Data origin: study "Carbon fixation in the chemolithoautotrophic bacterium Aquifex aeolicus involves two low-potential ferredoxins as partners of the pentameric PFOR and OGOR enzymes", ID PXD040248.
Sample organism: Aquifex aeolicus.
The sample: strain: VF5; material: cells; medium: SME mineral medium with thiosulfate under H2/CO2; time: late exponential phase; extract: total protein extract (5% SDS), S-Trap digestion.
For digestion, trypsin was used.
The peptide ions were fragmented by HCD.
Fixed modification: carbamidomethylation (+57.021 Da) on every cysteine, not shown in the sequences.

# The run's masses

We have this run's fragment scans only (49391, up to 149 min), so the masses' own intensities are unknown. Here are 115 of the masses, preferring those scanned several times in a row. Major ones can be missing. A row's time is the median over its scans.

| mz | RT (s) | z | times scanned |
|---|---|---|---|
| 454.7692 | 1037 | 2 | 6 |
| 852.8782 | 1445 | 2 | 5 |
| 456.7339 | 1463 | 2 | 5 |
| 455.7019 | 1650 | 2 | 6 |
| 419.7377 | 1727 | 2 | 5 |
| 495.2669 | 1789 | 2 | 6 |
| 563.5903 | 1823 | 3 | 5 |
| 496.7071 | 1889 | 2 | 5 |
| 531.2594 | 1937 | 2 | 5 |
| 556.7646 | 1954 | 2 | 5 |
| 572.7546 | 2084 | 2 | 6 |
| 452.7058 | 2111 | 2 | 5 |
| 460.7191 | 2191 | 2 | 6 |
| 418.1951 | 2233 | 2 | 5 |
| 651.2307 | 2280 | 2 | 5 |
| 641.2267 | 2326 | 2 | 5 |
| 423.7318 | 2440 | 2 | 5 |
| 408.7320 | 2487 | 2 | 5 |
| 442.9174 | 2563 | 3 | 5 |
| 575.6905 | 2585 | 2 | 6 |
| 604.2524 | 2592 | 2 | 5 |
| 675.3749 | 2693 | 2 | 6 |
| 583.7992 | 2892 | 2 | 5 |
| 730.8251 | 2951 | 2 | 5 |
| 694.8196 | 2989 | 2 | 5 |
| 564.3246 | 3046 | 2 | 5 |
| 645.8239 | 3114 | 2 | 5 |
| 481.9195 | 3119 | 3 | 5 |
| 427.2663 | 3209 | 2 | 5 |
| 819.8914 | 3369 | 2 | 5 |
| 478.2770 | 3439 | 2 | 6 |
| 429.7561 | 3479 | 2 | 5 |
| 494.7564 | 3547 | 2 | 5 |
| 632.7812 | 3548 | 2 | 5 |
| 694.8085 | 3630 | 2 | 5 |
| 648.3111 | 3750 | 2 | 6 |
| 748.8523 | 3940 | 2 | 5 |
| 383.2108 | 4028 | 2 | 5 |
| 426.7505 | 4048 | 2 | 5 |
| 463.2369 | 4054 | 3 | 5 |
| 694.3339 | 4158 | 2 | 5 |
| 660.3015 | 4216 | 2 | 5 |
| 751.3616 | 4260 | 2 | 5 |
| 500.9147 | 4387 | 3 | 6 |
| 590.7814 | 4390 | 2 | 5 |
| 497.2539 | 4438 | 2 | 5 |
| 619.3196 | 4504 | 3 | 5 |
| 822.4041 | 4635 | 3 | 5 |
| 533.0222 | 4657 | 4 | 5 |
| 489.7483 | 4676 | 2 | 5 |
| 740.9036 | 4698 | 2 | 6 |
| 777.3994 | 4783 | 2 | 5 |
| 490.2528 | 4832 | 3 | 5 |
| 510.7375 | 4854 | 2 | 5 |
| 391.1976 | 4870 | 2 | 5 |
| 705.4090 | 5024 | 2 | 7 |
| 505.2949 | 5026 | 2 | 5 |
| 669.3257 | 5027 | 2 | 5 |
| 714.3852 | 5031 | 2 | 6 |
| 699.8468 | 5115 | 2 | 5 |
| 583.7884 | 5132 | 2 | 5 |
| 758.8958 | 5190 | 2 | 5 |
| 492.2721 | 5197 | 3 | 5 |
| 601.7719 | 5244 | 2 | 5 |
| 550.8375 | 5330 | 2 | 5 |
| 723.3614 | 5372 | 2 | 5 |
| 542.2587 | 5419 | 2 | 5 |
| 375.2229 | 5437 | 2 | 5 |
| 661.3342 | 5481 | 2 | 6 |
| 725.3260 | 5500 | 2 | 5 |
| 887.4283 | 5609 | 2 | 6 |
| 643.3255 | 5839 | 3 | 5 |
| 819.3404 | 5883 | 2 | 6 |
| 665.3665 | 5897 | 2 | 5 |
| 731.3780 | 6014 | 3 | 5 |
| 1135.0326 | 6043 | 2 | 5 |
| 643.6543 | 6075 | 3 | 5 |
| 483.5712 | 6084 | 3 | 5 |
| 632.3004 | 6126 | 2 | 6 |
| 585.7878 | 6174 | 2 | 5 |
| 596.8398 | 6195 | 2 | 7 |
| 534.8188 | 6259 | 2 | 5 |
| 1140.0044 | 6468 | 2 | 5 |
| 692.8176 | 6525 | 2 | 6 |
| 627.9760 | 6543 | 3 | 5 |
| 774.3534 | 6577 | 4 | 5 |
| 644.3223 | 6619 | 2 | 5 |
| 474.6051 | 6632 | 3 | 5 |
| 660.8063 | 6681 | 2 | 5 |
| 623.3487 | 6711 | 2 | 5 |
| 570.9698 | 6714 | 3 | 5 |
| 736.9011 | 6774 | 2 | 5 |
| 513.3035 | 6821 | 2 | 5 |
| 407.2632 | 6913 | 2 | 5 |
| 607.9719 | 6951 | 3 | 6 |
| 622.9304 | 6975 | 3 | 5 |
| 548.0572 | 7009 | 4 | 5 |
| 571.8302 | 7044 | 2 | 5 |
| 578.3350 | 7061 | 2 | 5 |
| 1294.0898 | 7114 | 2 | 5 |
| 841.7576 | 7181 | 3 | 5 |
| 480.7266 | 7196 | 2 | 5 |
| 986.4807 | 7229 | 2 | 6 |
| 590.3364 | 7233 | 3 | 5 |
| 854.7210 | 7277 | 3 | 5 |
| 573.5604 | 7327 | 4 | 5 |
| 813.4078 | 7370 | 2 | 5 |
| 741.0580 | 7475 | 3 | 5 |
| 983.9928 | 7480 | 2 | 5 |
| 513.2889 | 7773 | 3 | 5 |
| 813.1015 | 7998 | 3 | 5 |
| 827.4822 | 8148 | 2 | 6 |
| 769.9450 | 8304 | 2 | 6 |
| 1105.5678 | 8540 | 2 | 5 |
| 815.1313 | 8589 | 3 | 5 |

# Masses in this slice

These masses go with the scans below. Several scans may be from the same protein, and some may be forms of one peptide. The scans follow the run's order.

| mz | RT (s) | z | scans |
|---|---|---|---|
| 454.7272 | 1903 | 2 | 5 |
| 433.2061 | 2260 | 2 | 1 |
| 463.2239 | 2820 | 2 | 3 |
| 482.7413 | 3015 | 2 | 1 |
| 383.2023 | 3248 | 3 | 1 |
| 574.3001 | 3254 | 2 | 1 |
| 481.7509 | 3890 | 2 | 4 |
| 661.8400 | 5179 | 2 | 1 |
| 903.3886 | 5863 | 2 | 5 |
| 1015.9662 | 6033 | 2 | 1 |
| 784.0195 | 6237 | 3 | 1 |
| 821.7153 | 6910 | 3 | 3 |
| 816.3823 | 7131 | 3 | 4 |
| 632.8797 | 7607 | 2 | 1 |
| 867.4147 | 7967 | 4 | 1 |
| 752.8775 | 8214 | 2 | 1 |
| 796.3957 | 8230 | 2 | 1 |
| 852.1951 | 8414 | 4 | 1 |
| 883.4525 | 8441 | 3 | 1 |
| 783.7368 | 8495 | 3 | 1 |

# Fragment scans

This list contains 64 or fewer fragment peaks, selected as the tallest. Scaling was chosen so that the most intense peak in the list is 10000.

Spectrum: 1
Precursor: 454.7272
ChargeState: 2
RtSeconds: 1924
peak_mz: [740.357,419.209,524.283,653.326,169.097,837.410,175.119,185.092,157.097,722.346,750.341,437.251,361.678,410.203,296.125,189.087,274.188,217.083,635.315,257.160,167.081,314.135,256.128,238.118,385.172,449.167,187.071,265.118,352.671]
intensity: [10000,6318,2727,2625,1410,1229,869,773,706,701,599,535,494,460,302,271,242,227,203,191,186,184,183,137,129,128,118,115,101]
Matched peaks: int PS-CO (157.097), int PS-H2O (167.081), b2+ (169.097), y1+ (175.119), int PS (185.092), int SE-CO (189.087), int SE (217.083), b3-H2O+ (238.118), b3+ (256.128), y2-NH3+ (257.160), y2+ (274.188), int PSE-H2O (296.125), int PSE (314.135), y6-H2O++ (361.678), b4+ (385.172), y7-H2O++ (410.203), y7++ (419.209), y3+ (437.251), y4+ (524.283), y5-H2O+ (635.315), y5+ (653.326), y6-H2O+ (722.346), y6+ (740.357), y7+ (837.410)
Top hit: APSESYVR [secure]
Protein: Ferredoxin oxidoreductase gamma subunit (forG1, O67256)

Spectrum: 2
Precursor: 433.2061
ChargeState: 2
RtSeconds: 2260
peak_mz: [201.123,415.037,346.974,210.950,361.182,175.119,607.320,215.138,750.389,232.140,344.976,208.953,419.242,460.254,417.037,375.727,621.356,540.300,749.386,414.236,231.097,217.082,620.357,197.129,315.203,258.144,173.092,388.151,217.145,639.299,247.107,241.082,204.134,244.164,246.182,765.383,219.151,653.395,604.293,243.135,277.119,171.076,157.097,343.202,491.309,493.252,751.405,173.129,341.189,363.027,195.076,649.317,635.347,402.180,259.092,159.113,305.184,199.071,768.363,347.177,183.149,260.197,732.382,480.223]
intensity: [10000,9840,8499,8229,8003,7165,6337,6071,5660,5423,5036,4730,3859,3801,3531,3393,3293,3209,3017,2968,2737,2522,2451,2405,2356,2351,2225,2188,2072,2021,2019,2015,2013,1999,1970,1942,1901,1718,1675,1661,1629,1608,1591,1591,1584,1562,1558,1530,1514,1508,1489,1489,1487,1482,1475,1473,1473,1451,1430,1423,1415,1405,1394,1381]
Matched peaks: y1+ (175.119), a2+ (231.097), y2+ (232.140), b2-H2O+ (241.082), b2+ (259.092), y3+ (361.182), b3-H2O+ (388.151), y4+ (460.254), y5+ (607.320)
Top hit: EEFVEGR [secure]
Protein: D-alanine--D-alanine ligase (ddl, O66806)

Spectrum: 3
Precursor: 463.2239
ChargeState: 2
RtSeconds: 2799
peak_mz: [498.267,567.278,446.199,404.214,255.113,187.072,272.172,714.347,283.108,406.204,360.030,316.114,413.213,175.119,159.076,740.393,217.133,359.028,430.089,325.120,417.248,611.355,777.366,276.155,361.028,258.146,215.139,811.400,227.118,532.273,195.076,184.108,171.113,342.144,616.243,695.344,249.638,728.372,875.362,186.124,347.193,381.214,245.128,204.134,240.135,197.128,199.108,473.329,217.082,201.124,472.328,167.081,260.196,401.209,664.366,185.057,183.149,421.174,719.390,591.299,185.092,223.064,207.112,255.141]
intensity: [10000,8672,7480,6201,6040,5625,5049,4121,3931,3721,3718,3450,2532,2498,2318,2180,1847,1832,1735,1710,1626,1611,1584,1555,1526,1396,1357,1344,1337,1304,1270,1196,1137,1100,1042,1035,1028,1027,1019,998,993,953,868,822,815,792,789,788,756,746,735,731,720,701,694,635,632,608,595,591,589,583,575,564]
Matched peaks: a2+ (184.108), b2-NH3+ (195.076), y2-H2O+ (258.146), y2+ (276.155), b3-NH3+ (342.144), y3+ (347.193), y4+ (404.214), y7++ (406.204), int YGAE (421.174), y5+ (567.278), y6+ (714.347), y7+ (811.400)
Top hit: NPFYGAEK [secure]
Protein: Ferredoxin oxidoreductase gamma subunit (forG1, O67256)

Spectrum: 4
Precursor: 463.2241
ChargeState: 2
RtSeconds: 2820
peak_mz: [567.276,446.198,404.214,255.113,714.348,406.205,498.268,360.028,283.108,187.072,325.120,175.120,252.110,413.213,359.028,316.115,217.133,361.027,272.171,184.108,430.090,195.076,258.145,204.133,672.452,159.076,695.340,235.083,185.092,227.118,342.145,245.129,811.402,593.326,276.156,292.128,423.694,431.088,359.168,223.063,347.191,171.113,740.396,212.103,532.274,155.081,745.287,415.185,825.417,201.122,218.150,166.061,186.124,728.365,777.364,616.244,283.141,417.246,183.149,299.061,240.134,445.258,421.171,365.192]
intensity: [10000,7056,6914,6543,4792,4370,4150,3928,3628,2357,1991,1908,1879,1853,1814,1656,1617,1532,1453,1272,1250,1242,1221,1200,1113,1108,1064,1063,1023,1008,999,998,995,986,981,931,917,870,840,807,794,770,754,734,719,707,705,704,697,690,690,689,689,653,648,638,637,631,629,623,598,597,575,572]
The same precursor as scan 3 and at about the same time. The peaks in common include that scan's y2+, y3+, y4+, y5+, y6+, y7+ and y7++.
Matched peaks: a2+ (184.108), b2-NH3+ (195.076), b2+ (212.103), y2-H2O+ (258.145), y2+ (276.156), int YGA (292.128), b3-NH3+ (342.145), y3+ (347.191), b3+ (359.168), y4+ (404.214), y7++ (406.205), int YGAE (421.171), y5+ (567.276), y6+ (714.348), y7+ (811.402)
Top hit: NPFYGAEK [secure]
Protein: Ferredoxin oxidoreductase gamma subunit (forG1, O67256)

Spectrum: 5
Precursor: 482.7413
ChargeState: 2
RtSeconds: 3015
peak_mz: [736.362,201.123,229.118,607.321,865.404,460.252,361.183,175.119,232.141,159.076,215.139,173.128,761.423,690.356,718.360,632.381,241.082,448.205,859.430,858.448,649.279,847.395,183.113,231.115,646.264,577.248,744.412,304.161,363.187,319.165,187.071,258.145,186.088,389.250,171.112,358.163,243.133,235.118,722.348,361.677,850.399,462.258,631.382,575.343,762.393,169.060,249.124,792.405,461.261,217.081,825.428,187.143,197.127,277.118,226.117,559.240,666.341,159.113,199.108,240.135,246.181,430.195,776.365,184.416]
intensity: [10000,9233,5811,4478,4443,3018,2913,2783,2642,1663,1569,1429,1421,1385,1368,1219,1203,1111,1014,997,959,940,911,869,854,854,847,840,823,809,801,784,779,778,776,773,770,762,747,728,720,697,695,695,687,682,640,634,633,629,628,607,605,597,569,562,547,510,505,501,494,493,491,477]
Compared with scan 2, this peptide measures about 99.07 Da heavier. Shared peaks include scan 2's y1+, y2+, y3+, y4+ and y5+. Moved by the same mass: scan 2's b2+ to 358.163 (b3+ here).
Matched peaks: int EG-CO (159.076), int EG-H2O (169.060), y1+ (175.119), int EG (187.071), a2+ (201.123), b2+ (229.118), y2+ (232.141), int EF-CO (249.124), int EF (277.118), y5++ (304.161), b3+ (358.163), y3+ (361.183), y4+ (460.252), y5+ (607.321), y6+ (736.362), y7-H2O+ (847.395), y7+ (865.404)
Top hit: VEEFVEGR [secure]
Protein: D-alanine--D-alanine ligase (ddl, O66806)

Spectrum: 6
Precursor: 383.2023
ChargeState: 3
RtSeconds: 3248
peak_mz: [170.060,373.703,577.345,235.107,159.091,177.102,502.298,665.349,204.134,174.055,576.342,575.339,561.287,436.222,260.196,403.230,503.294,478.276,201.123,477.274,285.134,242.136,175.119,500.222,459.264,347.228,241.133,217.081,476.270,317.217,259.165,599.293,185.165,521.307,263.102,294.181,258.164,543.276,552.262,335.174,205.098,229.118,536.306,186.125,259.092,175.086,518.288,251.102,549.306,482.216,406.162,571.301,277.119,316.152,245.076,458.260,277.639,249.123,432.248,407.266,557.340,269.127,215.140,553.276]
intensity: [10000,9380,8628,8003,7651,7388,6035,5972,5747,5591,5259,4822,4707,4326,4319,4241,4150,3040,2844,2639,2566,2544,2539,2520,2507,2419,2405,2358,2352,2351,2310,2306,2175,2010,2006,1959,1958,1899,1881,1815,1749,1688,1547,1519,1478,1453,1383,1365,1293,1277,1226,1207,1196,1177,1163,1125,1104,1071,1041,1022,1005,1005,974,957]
Matched peaks: y2-H2O+ (186.125), y2+ (204.134), b2+ (285.134), y3+ (335.174), y4+ (436.222), b4-H2O+ (482.216), b4+ (500.222), y5+ (549.306), a5+ (571.301), b5+ (599.293)
Top hit: FHSQVITMGK [probable]
Protein: Ferredoxin oxidoreductase gamma subunit (forG1, O67256)

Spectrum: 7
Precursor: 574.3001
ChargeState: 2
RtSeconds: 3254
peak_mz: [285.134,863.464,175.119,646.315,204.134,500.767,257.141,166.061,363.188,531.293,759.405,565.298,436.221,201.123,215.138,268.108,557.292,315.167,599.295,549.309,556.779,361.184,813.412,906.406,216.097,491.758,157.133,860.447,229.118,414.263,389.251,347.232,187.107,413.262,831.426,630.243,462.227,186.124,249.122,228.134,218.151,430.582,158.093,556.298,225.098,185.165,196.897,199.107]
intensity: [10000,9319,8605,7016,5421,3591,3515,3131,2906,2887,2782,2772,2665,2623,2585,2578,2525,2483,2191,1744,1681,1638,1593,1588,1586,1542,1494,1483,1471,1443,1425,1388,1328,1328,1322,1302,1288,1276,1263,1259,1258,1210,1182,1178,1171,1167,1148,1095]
The same neutral mass as scan 6, at another charge and at about the same time. Recurring here: scan 6's b2+, b5+, y2+, y4+ and y5+.
Matched peaks: y2-H2O+ (186.124), y2-NH3+ (187.107), y2+ (204.134), int IT (215.138), int SQ (216.097), int HS (225.098), int QV (228.134), a2+ (257.141), b2+ (285.134), int SQV (315.167), y4+ (436.221), y9-H2O++ (491.758), y9++ (500.767), y5-H2O+ (531.293), y5+ (549.309), precursor-H2O++ (565.298), b5+ (599.295), y7-NH3+ (759.405), b7+ (813.412), y8+ (863.464)
Top hit: FHSQVITMGK [secure]
Protein: Ferredoxin oxidoreductase gamma subunit (forG1, O67256)

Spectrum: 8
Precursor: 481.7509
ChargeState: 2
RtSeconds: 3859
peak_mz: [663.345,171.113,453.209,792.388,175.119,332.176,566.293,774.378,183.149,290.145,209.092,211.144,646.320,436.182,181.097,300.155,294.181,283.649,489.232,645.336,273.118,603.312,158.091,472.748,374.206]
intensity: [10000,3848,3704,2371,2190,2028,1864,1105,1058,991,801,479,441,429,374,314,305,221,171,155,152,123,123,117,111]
Matched peaks: y1-NH3+ (158.091), b2+ (171.113), y1+ (175.119), int PI-CO (183.149), int PI (211.144), y2-NH3+ (273.118), y4++ (283.649), y2+ (290.145), b3+ (300.155), y5++ (332.176), int PIY (374.206), y3-NH3+ (436.182), y3+ (453.209), precursor-H2O++ (472.748), int PIYD (489.232), y4+ (566.293), y5-H2O+ (645.336), y5-NH3+ (646.320), y5+ (663.345), y6-H2O+ (774.378), y6+ (792.388)
Top hit: GIEPIYDR [secure]
Protein: Ferredoxin oxidoreductase gamma subunit (forG1, O67256)

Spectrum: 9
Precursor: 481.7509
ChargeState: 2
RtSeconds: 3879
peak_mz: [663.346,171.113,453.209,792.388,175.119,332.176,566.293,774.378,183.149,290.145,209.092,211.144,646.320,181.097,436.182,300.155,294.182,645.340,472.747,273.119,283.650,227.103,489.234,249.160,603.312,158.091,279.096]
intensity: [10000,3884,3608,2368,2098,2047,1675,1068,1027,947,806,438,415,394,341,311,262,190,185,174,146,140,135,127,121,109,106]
The same precursor as scan 8 and at about the same time. The peaks in common include scan 8's y1+, y2+, y3+, y4+, y4++, y5+, y5++ and y6+.
Matched peaks: y1-NH3+ (158.091), b2+ (171.113), y1+ (175.119), int PI-CO (183.149), int EP-H2O (209.092), int PI (211.144), int EP (227.103), y2-NH3+ (273.119), int YD (279.096), y4++ (283.650), y2+ (290.145), b3+ (300.155), y5++ (332.176), y3-NH3+ (436.182), y3+ (453.209), precursor-H2O++ (472.747), int PIYD (489.234), y4+ (566.293), y5-H2O+ (645.340), y5-NH3+ (646.320), y5+ (663.346), y6-H2O+ (774.378), y6+ (792.388)
Top hit: GIEPIYDR [secure]
Protein: Ferredoxin oxidoreductase gamma subunit (forG1, O67256)

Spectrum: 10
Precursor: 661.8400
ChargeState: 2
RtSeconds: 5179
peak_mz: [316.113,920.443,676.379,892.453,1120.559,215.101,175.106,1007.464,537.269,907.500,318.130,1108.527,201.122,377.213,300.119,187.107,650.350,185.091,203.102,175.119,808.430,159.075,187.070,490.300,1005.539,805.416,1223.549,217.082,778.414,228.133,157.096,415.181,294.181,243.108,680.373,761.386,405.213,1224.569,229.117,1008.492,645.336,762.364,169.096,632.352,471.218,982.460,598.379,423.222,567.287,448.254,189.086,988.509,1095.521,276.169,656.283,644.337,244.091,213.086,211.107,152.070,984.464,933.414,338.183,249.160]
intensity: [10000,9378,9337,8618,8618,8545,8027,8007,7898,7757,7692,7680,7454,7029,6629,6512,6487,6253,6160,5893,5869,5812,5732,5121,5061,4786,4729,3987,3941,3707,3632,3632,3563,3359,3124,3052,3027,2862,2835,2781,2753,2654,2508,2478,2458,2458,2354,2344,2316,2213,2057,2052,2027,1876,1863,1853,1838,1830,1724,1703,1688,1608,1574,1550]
Matched peaks: a2+ (159.075), y1+ (175.119), b2+ (187.070), b3+ (316.113), y2+ (338.183), b4+ (415.181), y4+ (567.287), y5+ (680.373), y6+ (808.430), y7+ (907.500)
Top hit: DAEVVQIQTYR with an M+1 precursor [secure]
Protein: Penicillin binding protein 2 (pbpA2, O66831)

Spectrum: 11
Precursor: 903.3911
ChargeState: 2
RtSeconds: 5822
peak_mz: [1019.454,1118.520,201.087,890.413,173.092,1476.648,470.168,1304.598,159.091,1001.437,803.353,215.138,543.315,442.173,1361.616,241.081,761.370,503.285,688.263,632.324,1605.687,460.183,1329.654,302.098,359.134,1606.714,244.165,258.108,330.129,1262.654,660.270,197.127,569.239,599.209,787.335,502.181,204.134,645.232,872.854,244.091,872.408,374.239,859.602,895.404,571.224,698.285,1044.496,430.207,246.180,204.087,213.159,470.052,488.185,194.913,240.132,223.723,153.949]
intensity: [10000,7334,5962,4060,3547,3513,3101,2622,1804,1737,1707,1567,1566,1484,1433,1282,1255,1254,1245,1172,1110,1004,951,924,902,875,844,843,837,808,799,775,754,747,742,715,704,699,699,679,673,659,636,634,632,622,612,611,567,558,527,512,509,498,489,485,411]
Matched peaks: -
Top hit: unidentified

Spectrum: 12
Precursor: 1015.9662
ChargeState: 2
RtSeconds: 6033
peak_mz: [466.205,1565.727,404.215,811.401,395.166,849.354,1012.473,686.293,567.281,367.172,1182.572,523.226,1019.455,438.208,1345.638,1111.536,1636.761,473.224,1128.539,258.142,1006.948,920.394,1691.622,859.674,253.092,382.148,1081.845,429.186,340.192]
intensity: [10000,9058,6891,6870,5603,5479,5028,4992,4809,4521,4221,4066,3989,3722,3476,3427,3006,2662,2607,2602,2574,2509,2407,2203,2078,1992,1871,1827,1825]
Relative to scan 4, this peptide measures about 1105.48 Da heavier. Shared peaks include scan 4's y4+, y5+ and y7+.
Matched peaks: int DH (253.092), y2-H2O+ (258.142), a4+ (367.172), b4+ (395.166), y4+ (404.215), int HAGY (429.186), a5+ (438.208), b5+ (466.205), b6+ (523.226), y5+ (567.281), b7+ (686.293), y7+ (811.401), b8+ (849.354), b9+ (920.394), precursor-H2O++ (1006.948), y9+ (1012.473), b10+ (1019.455), y10+ (1111.536), y11+ (1182.572), y12+ (1345.638), y14+ (1565.727), y15+ (1636.761)
Top hit: AADHAGYYAVSNPFYGAEK [secure]
Protein: Ferredoxin oxidoreductase gamma subunit (forG1, O67256)

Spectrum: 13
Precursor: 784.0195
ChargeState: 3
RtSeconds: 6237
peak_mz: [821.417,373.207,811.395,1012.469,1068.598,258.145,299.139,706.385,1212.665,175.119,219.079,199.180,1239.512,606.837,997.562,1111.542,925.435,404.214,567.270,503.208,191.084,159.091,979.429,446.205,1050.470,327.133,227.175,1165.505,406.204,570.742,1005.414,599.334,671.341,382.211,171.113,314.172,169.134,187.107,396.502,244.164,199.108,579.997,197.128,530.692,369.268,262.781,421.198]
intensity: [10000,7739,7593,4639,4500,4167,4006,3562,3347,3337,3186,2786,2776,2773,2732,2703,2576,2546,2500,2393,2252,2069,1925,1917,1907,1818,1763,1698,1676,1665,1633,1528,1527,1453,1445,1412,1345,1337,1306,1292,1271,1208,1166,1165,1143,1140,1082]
Against scan 12, the neutral mass is about 319.12 Da heavier. Shared peaks include scan 12's y4+, y5+, y7+, y9+ and y10+. Moved by the same mass: scan 12's b7+ to 1005.414 (b10+ here), b9+ to 1239.512 (b12+ here).
Matched peaks: a2+ (191.084), b2+ (219.079), y2-H2O+ (258.145), y4+ (404.214), y7++ (406.204), int SNPF (446.205), b10++ (503.208), y5+ (567.270), y7+ (811.395), y8+ (925.435), b10+ (1005.414), y9+ (1012.469), y10+ (1111.542), b12+ (1239.512)
Top hit: M[Oxidation]ATAADHAGYYAVSNPFYGAEK [probable]
Protein: Ferredoxin oxidoreductase gamma subunit (forG1, O67256)

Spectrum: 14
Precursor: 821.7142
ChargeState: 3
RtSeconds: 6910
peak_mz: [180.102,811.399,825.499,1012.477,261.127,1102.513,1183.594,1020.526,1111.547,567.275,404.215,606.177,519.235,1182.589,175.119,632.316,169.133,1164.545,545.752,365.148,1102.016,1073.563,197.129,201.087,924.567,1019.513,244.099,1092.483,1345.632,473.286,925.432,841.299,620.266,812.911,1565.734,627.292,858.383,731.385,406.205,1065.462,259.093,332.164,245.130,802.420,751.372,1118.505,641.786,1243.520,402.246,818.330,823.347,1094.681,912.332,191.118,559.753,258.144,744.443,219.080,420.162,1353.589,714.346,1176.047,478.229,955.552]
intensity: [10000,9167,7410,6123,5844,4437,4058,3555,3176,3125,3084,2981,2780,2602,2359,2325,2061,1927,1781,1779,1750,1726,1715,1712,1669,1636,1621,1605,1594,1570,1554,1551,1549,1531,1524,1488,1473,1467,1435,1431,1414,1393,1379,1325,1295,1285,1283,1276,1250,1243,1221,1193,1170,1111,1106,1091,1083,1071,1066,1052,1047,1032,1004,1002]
Relative to scan 13, the neutral mass is about 113.08 Da heavier. Shared peaks include scan 13's y4+, y5+, y7+, y7++, y8+, y9+ and y10+. Moved by the same mass, divided by the ion's charge: that scan's b2+ to 332.164 (b3+ here), b10+ to 1118.505 (b11+ here), b10++ to 559.753 (b11++ here).
Matched peaks: b2-CH4SO+ (197.129), y2-H2O+ (258.144), b2+ (261.127), b3+ (332.164), y4+ (404.215), y7++ (406.205), b11++ (559.753), y5+ (567.275), y6+ (714.346), y7+ (811.399), y8+ (925.432), y9+ (1012.477), y21++ (1102.016), y21++ isotope (1102.513), y10+ (1111.547), b11+ (1118.505), y11+ (1182.589), y12+ (1345.632), y14+ (1565.734)
Top hit: IM[Oxidation]ATAADHAGYYAVSNPFYGAEK [secure]
Protein: Ferredoxin oxidoreductase gamma subunit (forG1, O67256)

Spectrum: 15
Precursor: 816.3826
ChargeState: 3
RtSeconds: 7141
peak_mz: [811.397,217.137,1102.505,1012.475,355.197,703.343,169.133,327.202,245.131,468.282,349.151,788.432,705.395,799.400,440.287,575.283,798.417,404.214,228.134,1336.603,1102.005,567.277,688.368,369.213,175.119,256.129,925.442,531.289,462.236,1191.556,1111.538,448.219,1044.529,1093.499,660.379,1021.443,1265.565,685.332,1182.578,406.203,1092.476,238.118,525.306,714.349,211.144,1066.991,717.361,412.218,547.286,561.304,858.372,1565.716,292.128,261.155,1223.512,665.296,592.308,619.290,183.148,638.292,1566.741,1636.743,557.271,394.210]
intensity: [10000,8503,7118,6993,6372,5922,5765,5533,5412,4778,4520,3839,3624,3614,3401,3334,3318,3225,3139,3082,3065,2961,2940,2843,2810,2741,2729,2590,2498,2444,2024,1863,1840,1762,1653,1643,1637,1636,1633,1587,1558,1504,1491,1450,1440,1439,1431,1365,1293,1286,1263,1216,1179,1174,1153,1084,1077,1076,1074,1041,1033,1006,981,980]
Compared with scan 14, this peptide measures about 15.99 Da lighter. Recurring here: scan 14's y7+, y7++, y8+, y9+, y10+, y11+, y14+ and y21++. Shifted by that mass: scan 14's b2+ to 245.131, b11+ to 1102.505.
Matched peaks: a2+ (217.137), b2+ (245.131), int AGY (292.128), y4+ (404.214), y7++ (406.203), y5+ (567.277), int PFYGAE (665.296), y6+ (714.349), y7+ (811.397), y8+ (925.442), y9+ (1012.475), y21-NH3++ (1093.499), y21++ (1102.005), b11+ (1102.505), y10+ (1111.538), y11+ (1182.578), b12+ (1265.565), b13+ (1336.603), y14+ (1565.716), b16+ (1636.743)
Top hit: IMATAADHAGYYAVSNPFYGAEK [secure]
Protein: Ferredoxin oxidoreductase gamma subunit (forG1, O67256)

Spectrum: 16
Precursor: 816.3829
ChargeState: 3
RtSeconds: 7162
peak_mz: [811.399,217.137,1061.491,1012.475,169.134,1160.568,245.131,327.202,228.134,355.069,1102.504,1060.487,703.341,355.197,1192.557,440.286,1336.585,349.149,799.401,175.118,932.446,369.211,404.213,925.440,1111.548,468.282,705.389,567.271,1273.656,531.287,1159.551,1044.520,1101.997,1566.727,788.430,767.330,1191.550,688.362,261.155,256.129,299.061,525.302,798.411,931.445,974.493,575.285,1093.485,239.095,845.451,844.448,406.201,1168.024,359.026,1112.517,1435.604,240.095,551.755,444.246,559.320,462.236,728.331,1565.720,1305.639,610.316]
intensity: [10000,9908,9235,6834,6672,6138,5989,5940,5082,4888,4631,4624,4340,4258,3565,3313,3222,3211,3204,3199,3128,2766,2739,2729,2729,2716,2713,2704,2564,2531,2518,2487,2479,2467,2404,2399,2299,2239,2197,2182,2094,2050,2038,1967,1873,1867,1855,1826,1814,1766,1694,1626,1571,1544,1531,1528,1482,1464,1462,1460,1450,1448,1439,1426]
The same precursor as scan 15 and at about the same time. Shared peaks include scan 15's y5+, y7+, y7++, y8+, y9+, y10+, y14+ and y21++.
Matched peaks: a2+ (217.137), b2+ (245.131), y4+ (404.213), y7++ (406.201), b11++ (551.755), y5+ (567.271), y7+ (811.399), y8+ (925.440), y9+ (1012.475), y21-NH3++ (1093.485), y21++ (1101.997), b11+ (1102.504), y10+ (1111.548), b13+ (1336.585), y14+ (1565.720), y14+ isotope (1566.727)
Top hit: IMATAADHAGYYAVSNPFYGAEK [probable]
Protein: Ferredoxin oxidoreductase gamma subunit (forG1, O67256)

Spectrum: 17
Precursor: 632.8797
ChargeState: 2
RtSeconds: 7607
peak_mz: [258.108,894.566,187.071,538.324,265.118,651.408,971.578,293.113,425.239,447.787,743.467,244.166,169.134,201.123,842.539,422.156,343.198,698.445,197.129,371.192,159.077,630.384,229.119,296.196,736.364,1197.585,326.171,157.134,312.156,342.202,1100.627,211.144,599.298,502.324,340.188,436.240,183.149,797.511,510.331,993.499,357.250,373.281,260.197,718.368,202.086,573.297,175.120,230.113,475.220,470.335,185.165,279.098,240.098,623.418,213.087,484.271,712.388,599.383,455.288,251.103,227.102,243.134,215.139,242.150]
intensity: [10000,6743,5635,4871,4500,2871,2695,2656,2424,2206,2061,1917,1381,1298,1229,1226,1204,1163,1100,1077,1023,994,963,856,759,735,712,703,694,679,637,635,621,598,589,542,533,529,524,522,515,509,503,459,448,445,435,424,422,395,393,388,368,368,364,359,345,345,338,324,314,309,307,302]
Matched peaks: a2+ (159.077), int PV-CO (169.134), int LP-CO (183.149), b2+ (187.071), int PV (197.129), int VE-CO (201.123), int LP (211.144), int EI-CO (215.139), int VE (229.119), a3+ (230.113), b3-H2O+ (240.098), int EI (243.134), y2+ (244.166), b3+ (258.108), int PVV (296.196), int VEI (342.202), a4+ (343.198), y3+ (357.250), b4+ (371.192), int PVVE (425.239), y8++ (447.787), int VEII (455.288), y4+ (470.335), int PVVEI (538.324), int PVVEII (651.408), y6+ (698.445), y7+ (797.511), y8+ (894.566), b11-H2O+ (1100.627)
Top hit: GEALPVVEIIPK [secure]
Protein: D-alanine--D-alanine ligase (ddl, O66806)
Probably mixed in: YEEVLQELIK, 2+, precursor 632.35. Ions: y2+ (260.197), b2+ (293.113), y3+ (373.281), b3+ (422.156), y4+ (502.324), y5+ (630.384), y6+ (743.467), y7+ (842.539), y8+ (971.578)

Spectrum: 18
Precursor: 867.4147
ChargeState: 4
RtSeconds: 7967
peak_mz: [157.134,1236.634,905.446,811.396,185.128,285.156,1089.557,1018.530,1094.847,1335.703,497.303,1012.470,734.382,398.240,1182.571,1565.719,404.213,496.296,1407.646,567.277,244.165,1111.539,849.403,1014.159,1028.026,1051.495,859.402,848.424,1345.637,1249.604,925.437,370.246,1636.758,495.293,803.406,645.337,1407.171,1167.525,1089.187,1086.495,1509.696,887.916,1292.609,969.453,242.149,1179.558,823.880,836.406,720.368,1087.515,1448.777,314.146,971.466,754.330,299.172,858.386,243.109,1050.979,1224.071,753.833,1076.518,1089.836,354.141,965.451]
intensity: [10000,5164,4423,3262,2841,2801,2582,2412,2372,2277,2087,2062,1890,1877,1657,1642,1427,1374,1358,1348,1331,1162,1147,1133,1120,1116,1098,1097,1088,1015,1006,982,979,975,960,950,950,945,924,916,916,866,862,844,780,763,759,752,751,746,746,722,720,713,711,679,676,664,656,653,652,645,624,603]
Against scan 16, the neutral mass is about 1019.50 Da heavier. Shared peaks include that scan's y4+, y5+, y7+, y8+, y9+, y10+ and y14+.
Matched peaks: a2+ (157.134), b2+ (185.128), b3+ (242.149), int GGQ (243.109), b4+ (299.172), int GQGA (314.146), y4+ (404.213), y5+ (567.277), y7+ (811.396), y8+ (925.437), y28+++ (971.466), y9+ (1012.470), y30+++ (1014.159), y33+++ (1094.847), y10+ (1111.539), y22++ (1167.525), y11+ (1182.571), y23++ (1224.071), y24++ (1292.609), y12+ (1345.637), y14+ (1565.719), y15+ (1636.758)
Top hit: AIGGQGAVSAAHIMATAADHAGYYAVSNPFYGAEK [secure]
Protein: Ferredoxin oxidoreductase gamma subunit (forG1, O67256)

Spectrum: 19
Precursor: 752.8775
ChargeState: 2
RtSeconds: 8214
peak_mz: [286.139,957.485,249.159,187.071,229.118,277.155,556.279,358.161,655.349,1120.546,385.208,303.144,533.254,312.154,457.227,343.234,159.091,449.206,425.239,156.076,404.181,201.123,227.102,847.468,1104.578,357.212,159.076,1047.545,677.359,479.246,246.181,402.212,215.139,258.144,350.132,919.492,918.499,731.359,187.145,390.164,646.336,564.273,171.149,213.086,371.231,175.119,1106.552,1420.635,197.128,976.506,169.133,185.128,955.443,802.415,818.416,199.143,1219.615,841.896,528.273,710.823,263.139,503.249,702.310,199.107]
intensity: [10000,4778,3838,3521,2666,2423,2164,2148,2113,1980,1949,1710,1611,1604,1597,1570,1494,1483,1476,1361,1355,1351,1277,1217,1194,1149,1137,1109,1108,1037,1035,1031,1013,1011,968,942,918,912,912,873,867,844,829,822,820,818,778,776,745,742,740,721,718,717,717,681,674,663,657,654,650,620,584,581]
Matched peaks: y1+ (156.076), a2+ (159.076), b2+ (187.071), a3+ (258.144), b3+ (286.139), y2+ (303.144), int PDV (312.154), a4+ (357.212), b4+ (385.208), y3+ (402.212), int PDVI (425.239), y8++ (479.246), y4+ (533.254), int PDVIM (556.279), y5+ (646.336), int PDVIMV (655.349), y8+ (957.485), y9+ (1120.546), y10+ (1219.615)
Top hit: GEVVYPDVIMVFH [secure]
Protein: Ferredoxin oxidoreductase gamma subunit (forG1, O67256)

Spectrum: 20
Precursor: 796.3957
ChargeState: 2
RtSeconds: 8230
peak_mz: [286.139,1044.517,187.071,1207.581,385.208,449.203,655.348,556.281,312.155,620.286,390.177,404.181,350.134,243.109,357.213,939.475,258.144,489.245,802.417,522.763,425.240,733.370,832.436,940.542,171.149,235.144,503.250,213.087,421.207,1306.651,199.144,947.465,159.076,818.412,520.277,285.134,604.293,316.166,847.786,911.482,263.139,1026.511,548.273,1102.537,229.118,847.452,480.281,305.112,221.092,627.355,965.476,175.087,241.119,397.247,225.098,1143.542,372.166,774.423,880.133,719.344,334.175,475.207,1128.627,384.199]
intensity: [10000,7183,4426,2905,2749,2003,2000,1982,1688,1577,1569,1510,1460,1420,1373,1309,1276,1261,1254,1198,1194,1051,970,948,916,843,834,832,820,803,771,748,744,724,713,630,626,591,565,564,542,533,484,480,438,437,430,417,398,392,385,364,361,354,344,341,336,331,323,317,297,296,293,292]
Against scan 19, this peptide measures about 87.04 Da heavier. Recurring here: scan 19's b2+, b3+ and b4+. Shifted by that mass: that scan's y1+ to 243.109 (y2+ here), y2+ to 390.177 (y3+ here), y3+ to 489.245 (y4+ here), y4+ to 620.286 (y5+ here), y5+ to 733.370 (y6+ here).
Matched peaks: a2+ (159.076), int VV-CO (171.149), b2+ (187.071), int VV (199.144), int PD (213.087), y2-H2O+ (225.098), int EV (229.118), int VY-CO (235.144), y2+ (243.109), a3+ (258.144), int VY (263.139), int FH (285.134), b3+ (286.139), int PDV (312.155), a4+ (357.213), y3-H2O+ (372.166), b4+ (385.208), y3+ (390.177), int PDVI (425.240), y4+ (489.245), a5+ (520.277), y9++ (522.763), b5+ (548.273), int PDVIM (556.281), y10++ (604.293), y5+ (620.286), int PDVIMV (655.348), y6+ (733.370), y7+ (832.436), y8+ (947.465), y9-H2O+ (1026.511), y9+ (1044.517), y10+ (1207.581), y11+ (1306.651)
Top hit: GEVVYPDVIMVFHS [secure]
Protein: Ferredoxin oxidoreductase gamma subunit (forG1, O67256)

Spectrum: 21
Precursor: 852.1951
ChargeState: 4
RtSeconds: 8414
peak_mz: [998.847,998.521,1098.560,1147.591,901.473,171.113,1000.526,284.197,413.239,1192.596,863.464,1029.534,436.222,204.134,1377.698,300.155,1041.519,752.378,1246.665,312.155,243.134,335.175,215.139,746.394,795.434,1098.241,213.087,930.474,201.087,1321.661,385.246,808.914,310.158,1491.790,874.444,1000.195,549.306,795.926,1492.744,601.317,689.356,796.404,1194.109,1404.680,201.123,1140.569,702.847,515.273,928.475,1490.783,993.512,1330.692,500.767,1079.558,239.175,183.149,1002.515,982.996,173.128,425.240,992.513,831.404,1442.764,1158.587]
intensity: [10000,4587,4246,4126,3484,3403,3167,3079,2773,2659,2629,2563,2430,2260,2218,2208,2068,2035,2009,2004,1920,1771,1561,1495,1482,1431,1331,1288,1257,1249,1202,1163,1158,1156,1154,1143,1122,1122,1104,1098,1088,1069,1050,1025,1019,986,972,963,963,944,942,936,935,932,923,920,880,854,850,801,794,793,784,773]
Relative to scan 7, this peptide measures about 2258.17 Da heavier. Recurring here: scan 7's y2+, y4+, y5+, y8+ and y9++.
Matched peaks: b2+ (171.113), y2+ (204.134), int PD (213.087), int IT (215.139), int IE (243.134), b3+ (284.197), int GIE (300.155), int PDV (312.155), y3+ (335.175), a4+ (385.246), b4+ (413.239), int PDVI (425.240), y4+ (436.222), y9++ (500.767), y5+ (549.306), y16+++ (601.317), y12++ (689.356), y14++ (795.434), y8+ (863.464), b8+ (901.473), y24+++ (928.475), y17++ (982.996), y26+++ (998.521), y26+++ isotope (998.847), y9+ (1000.526), y27+++ (1041.519), y29+++ (1098.241), y10+ (1147.591), y11+ (1246.665), y12+ (1377.698), y13+ (1490.783), y13+ isotope (1491.790)
Top hit: IGIEPIYDRGEVVYPDVIMVFHSQVITMGK [secure]
Protein: Ferredoxin oxidoreductase gamma subunit (forG1, O67256)

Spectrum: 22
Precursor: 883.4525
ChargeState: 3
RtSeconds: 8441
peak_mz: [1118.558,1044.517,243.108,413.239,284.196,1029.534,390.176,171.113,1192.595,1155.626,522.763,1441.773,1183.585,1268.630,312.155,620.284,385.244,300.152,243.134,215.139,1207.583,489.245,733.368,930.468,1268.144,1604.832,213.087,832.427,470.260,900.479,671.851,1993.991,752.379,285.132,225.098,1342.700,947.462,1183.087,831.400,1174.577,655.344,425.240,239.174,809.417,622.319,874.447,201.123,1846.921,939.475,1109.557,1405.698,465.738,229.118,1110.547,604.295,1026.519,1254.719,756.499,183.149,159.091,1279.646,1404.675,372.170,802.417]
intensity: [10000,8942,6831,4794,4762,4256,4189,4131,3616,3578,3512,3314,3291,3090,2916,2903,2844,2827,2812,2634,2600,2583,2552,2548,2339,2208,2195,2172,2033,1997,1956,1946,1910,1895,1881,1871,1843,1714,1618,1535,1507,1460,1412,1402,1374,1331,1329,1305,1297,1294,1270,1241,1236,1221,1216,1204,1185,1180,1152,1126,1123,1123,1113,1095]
Compared with scan 21, this peptide measures about 757.42 Da lighter. Recurring here: that scan's b2+, b3+ and b4+. Moved by the same mass: scan 21's y9+ to 243.108 (y2+ here), y10+ to 390.176 (y3+ here), y11+ to 489.245 (y4+ here), y12+ to 620.284 (y5+ here), y13+ to 733.368 (y6+ here).
Matched peaks: b2+ (171.113), int EV-CO (201.123), int PD (213.087), int IE-CO (215.139), y2-H2O+ (225.098), int EV (229.118), y2+ (243.108), int IE (243.134), b3+ (284.196), int FH (285.132), int PDV (312.155), y3-H2O+ (372.170), a4+ (385.244), y3+ (390.176), b4+ (413.239), int PDVI (425.240), y4+ (489.245), y9++ (522.763), y10++ (604.295), y5+ (620.284), b11++ (622.319), int PDVIMV (655.344), b12++ (671.851), y6+ (733.368), y7+ (832.427), y15++ (874.447), y8+ (947.462), y9-H2O+ (1026.519), y9+ (1044.517), y19-H2O++ (1109.557), y19++ (1118.558), y20-NH3++ (1174.577), y20++ (1183.087), y20++ isotope (1183.585), y10+ (1207.583), y22++ (1268.144), b12+ (1342.700), b13+ (1441.773), b14+ (1604.832)
Top hit: IGIEPIYDRGEVVYPDVIMVFHS [secure]
Protein: Ferredoxin oxidoreductase gamma subunit (forG1, O67256)

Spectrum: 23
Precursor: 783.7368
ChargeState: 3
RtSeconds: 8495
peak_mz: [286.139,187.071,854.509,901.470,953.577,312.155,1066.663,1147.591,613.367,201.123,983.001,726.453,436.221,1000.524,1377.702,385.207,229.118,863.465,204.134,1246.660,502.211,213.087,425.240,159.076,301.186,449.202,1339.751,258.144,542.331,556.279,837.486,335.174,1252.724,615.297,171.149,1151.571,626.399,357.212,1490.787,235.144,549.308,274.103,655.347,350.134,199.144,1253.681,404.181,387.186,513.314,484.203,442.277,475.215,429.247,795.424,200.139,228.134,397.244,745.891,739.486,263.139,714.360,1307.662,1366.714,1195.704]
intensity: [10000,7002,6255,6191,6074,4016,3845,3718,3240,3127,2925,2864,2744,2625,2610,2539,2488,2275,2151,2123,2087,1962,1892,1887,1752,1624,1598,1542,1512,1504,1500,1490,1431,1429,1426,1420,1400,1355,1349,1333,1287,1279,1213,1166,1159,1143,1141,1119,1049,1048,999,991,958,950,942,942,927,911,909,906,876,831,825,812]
Compared with scan 20, this peptide measures about 757.41 Da heavier. The peaks in common include scan 20's b2+, b3+ and b4+. Shifted by that mass: scan 20's y2+ to 1000.524 (y9+ here), y3+ to 1147.591 (y10+ here), y4+ to 1246.660 (y11+ here), y5+ to 1377.702 (y12+ here), y6+ to 1490.787 (y13+ here).
Matched peaks: a2+ (159.076), int VV-CO (171.149), b2+ (187.071), int VV (199.144), int QV-CO (200.139), y2+ (204.134), int PD (213.087), int QV (228.134), int VY-CO (235.144), a3+ (258.144), int VY (263.139), b3+ (286.139), int PDV (312.155), y3+ (335.174), a4+ (357.212), b4+ (385.207), int PDVI (425.240), y4+ (436.221), int VYPD (475.215), y5+ (549.308), int PDVIM (556.279), int PDVIMV (655.347), y13++ (745.891), y14++ (795.424), y8+ (863.465), y16++ (901.470), y17++ (983.001), y9+ (1000.524), y10+ (1147.591), y11+ (1246.660), y12+ (1377.702), y13+ (1490.787)
Top hit: GEVVYPDVIMVFHSQVITMGK [secure]
Protein: Ferredoxin oxidoreductase gamma subunit (forG1, O67256)
Probably mixed in: DLSGELVQIALQGPK, 2+, precursor 784.44. Ions: b2+ (229.118), y3+ (301.186), y4+ (429.247), b5+ (502.211), y5+ (542.331), y6+ (613.367), b6+ (615.297), y7+ (726.453), y8+ (854.509), y9+ (953.577), y10+ (1066.663), y11+ (1195.704), y12+ (1252.724), y13+ (1339.751)

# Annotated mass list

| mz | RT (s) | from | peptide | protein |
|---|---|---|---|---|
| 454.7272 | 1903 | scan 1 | APSESYVR | forG1 |
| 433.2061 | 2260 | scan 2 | EEFVEGR | ddl |
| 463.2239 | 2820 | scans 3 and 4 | NPFYGAEK | forG1 |
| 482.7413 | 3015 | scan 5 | VEEFVEGR | ddl |
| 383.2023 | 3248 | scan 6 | FHSQVITMGK | forG1 |
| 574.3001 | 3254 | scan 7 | FHSQVITMGK | forG1 |
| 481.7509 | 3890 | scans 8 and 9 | GIEPIYDR | forG1 |
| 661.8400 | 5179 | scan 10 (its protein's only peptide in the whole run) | DAEVVQIQTYR with an M+1 precursor | pbpA2 (rests on one peptide) |
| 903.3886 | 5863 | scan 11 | unknown | - |
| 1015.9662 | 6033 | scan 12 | AADHAGYYAVSNPFYGAEK | forG1 |
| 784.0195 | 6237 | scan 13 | M[Oxidation]ATAADHAGYYAVSNPFYGAEK | forG1 |
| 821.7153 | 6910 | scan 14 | IM[Oxidation]ATAADHAGYYAVSNPFYGAEK | forG1 |
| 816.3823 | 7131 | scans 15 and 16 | IMATAADHAGYYAVSNPFYGAEK | forG1 |
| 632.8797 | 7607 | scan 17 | GEALPVVEIIPK | ddl |
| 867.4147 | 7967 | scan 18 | AIGGQGAVSAAHIMATAADHAGYYAVSNPFYGAEK | forG1 |
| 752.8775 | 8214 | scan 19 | GEVVYPDVIMVFH | forG1 |
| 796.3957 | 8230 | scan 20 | GEVVYPDVIMVFHS | forG1 |
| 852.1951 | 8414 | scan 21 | IGIEPIYDRGEVVYPDVIMVFHSQVITMGK | forG1 |
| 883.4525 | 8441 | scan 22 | IGIEPIYDRGEVVYPDVIMVFHS | forG1 |
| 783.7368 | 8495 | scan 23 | GEVVYPDVIMVFHSQVITMGK | forG1 |

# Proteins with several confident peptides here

- Scans 1, 3, 4, 6, 7, 8, 9, 12, 13, 14, 15, 16, 18, 19, 20, 21, 22 and 23: 13 peptides of Ferredoxin oxidoreductase gamma subunit (forG1, O67256). These scans cover residues 15-49 and 52-89 of its 241 residues.
- Scans 2, 5 and 17: 3 peptides of D-alanine--D-alanine ligase (ddl, O66806). These scans cover residues 169-176 and 185-196 of its 291 residues.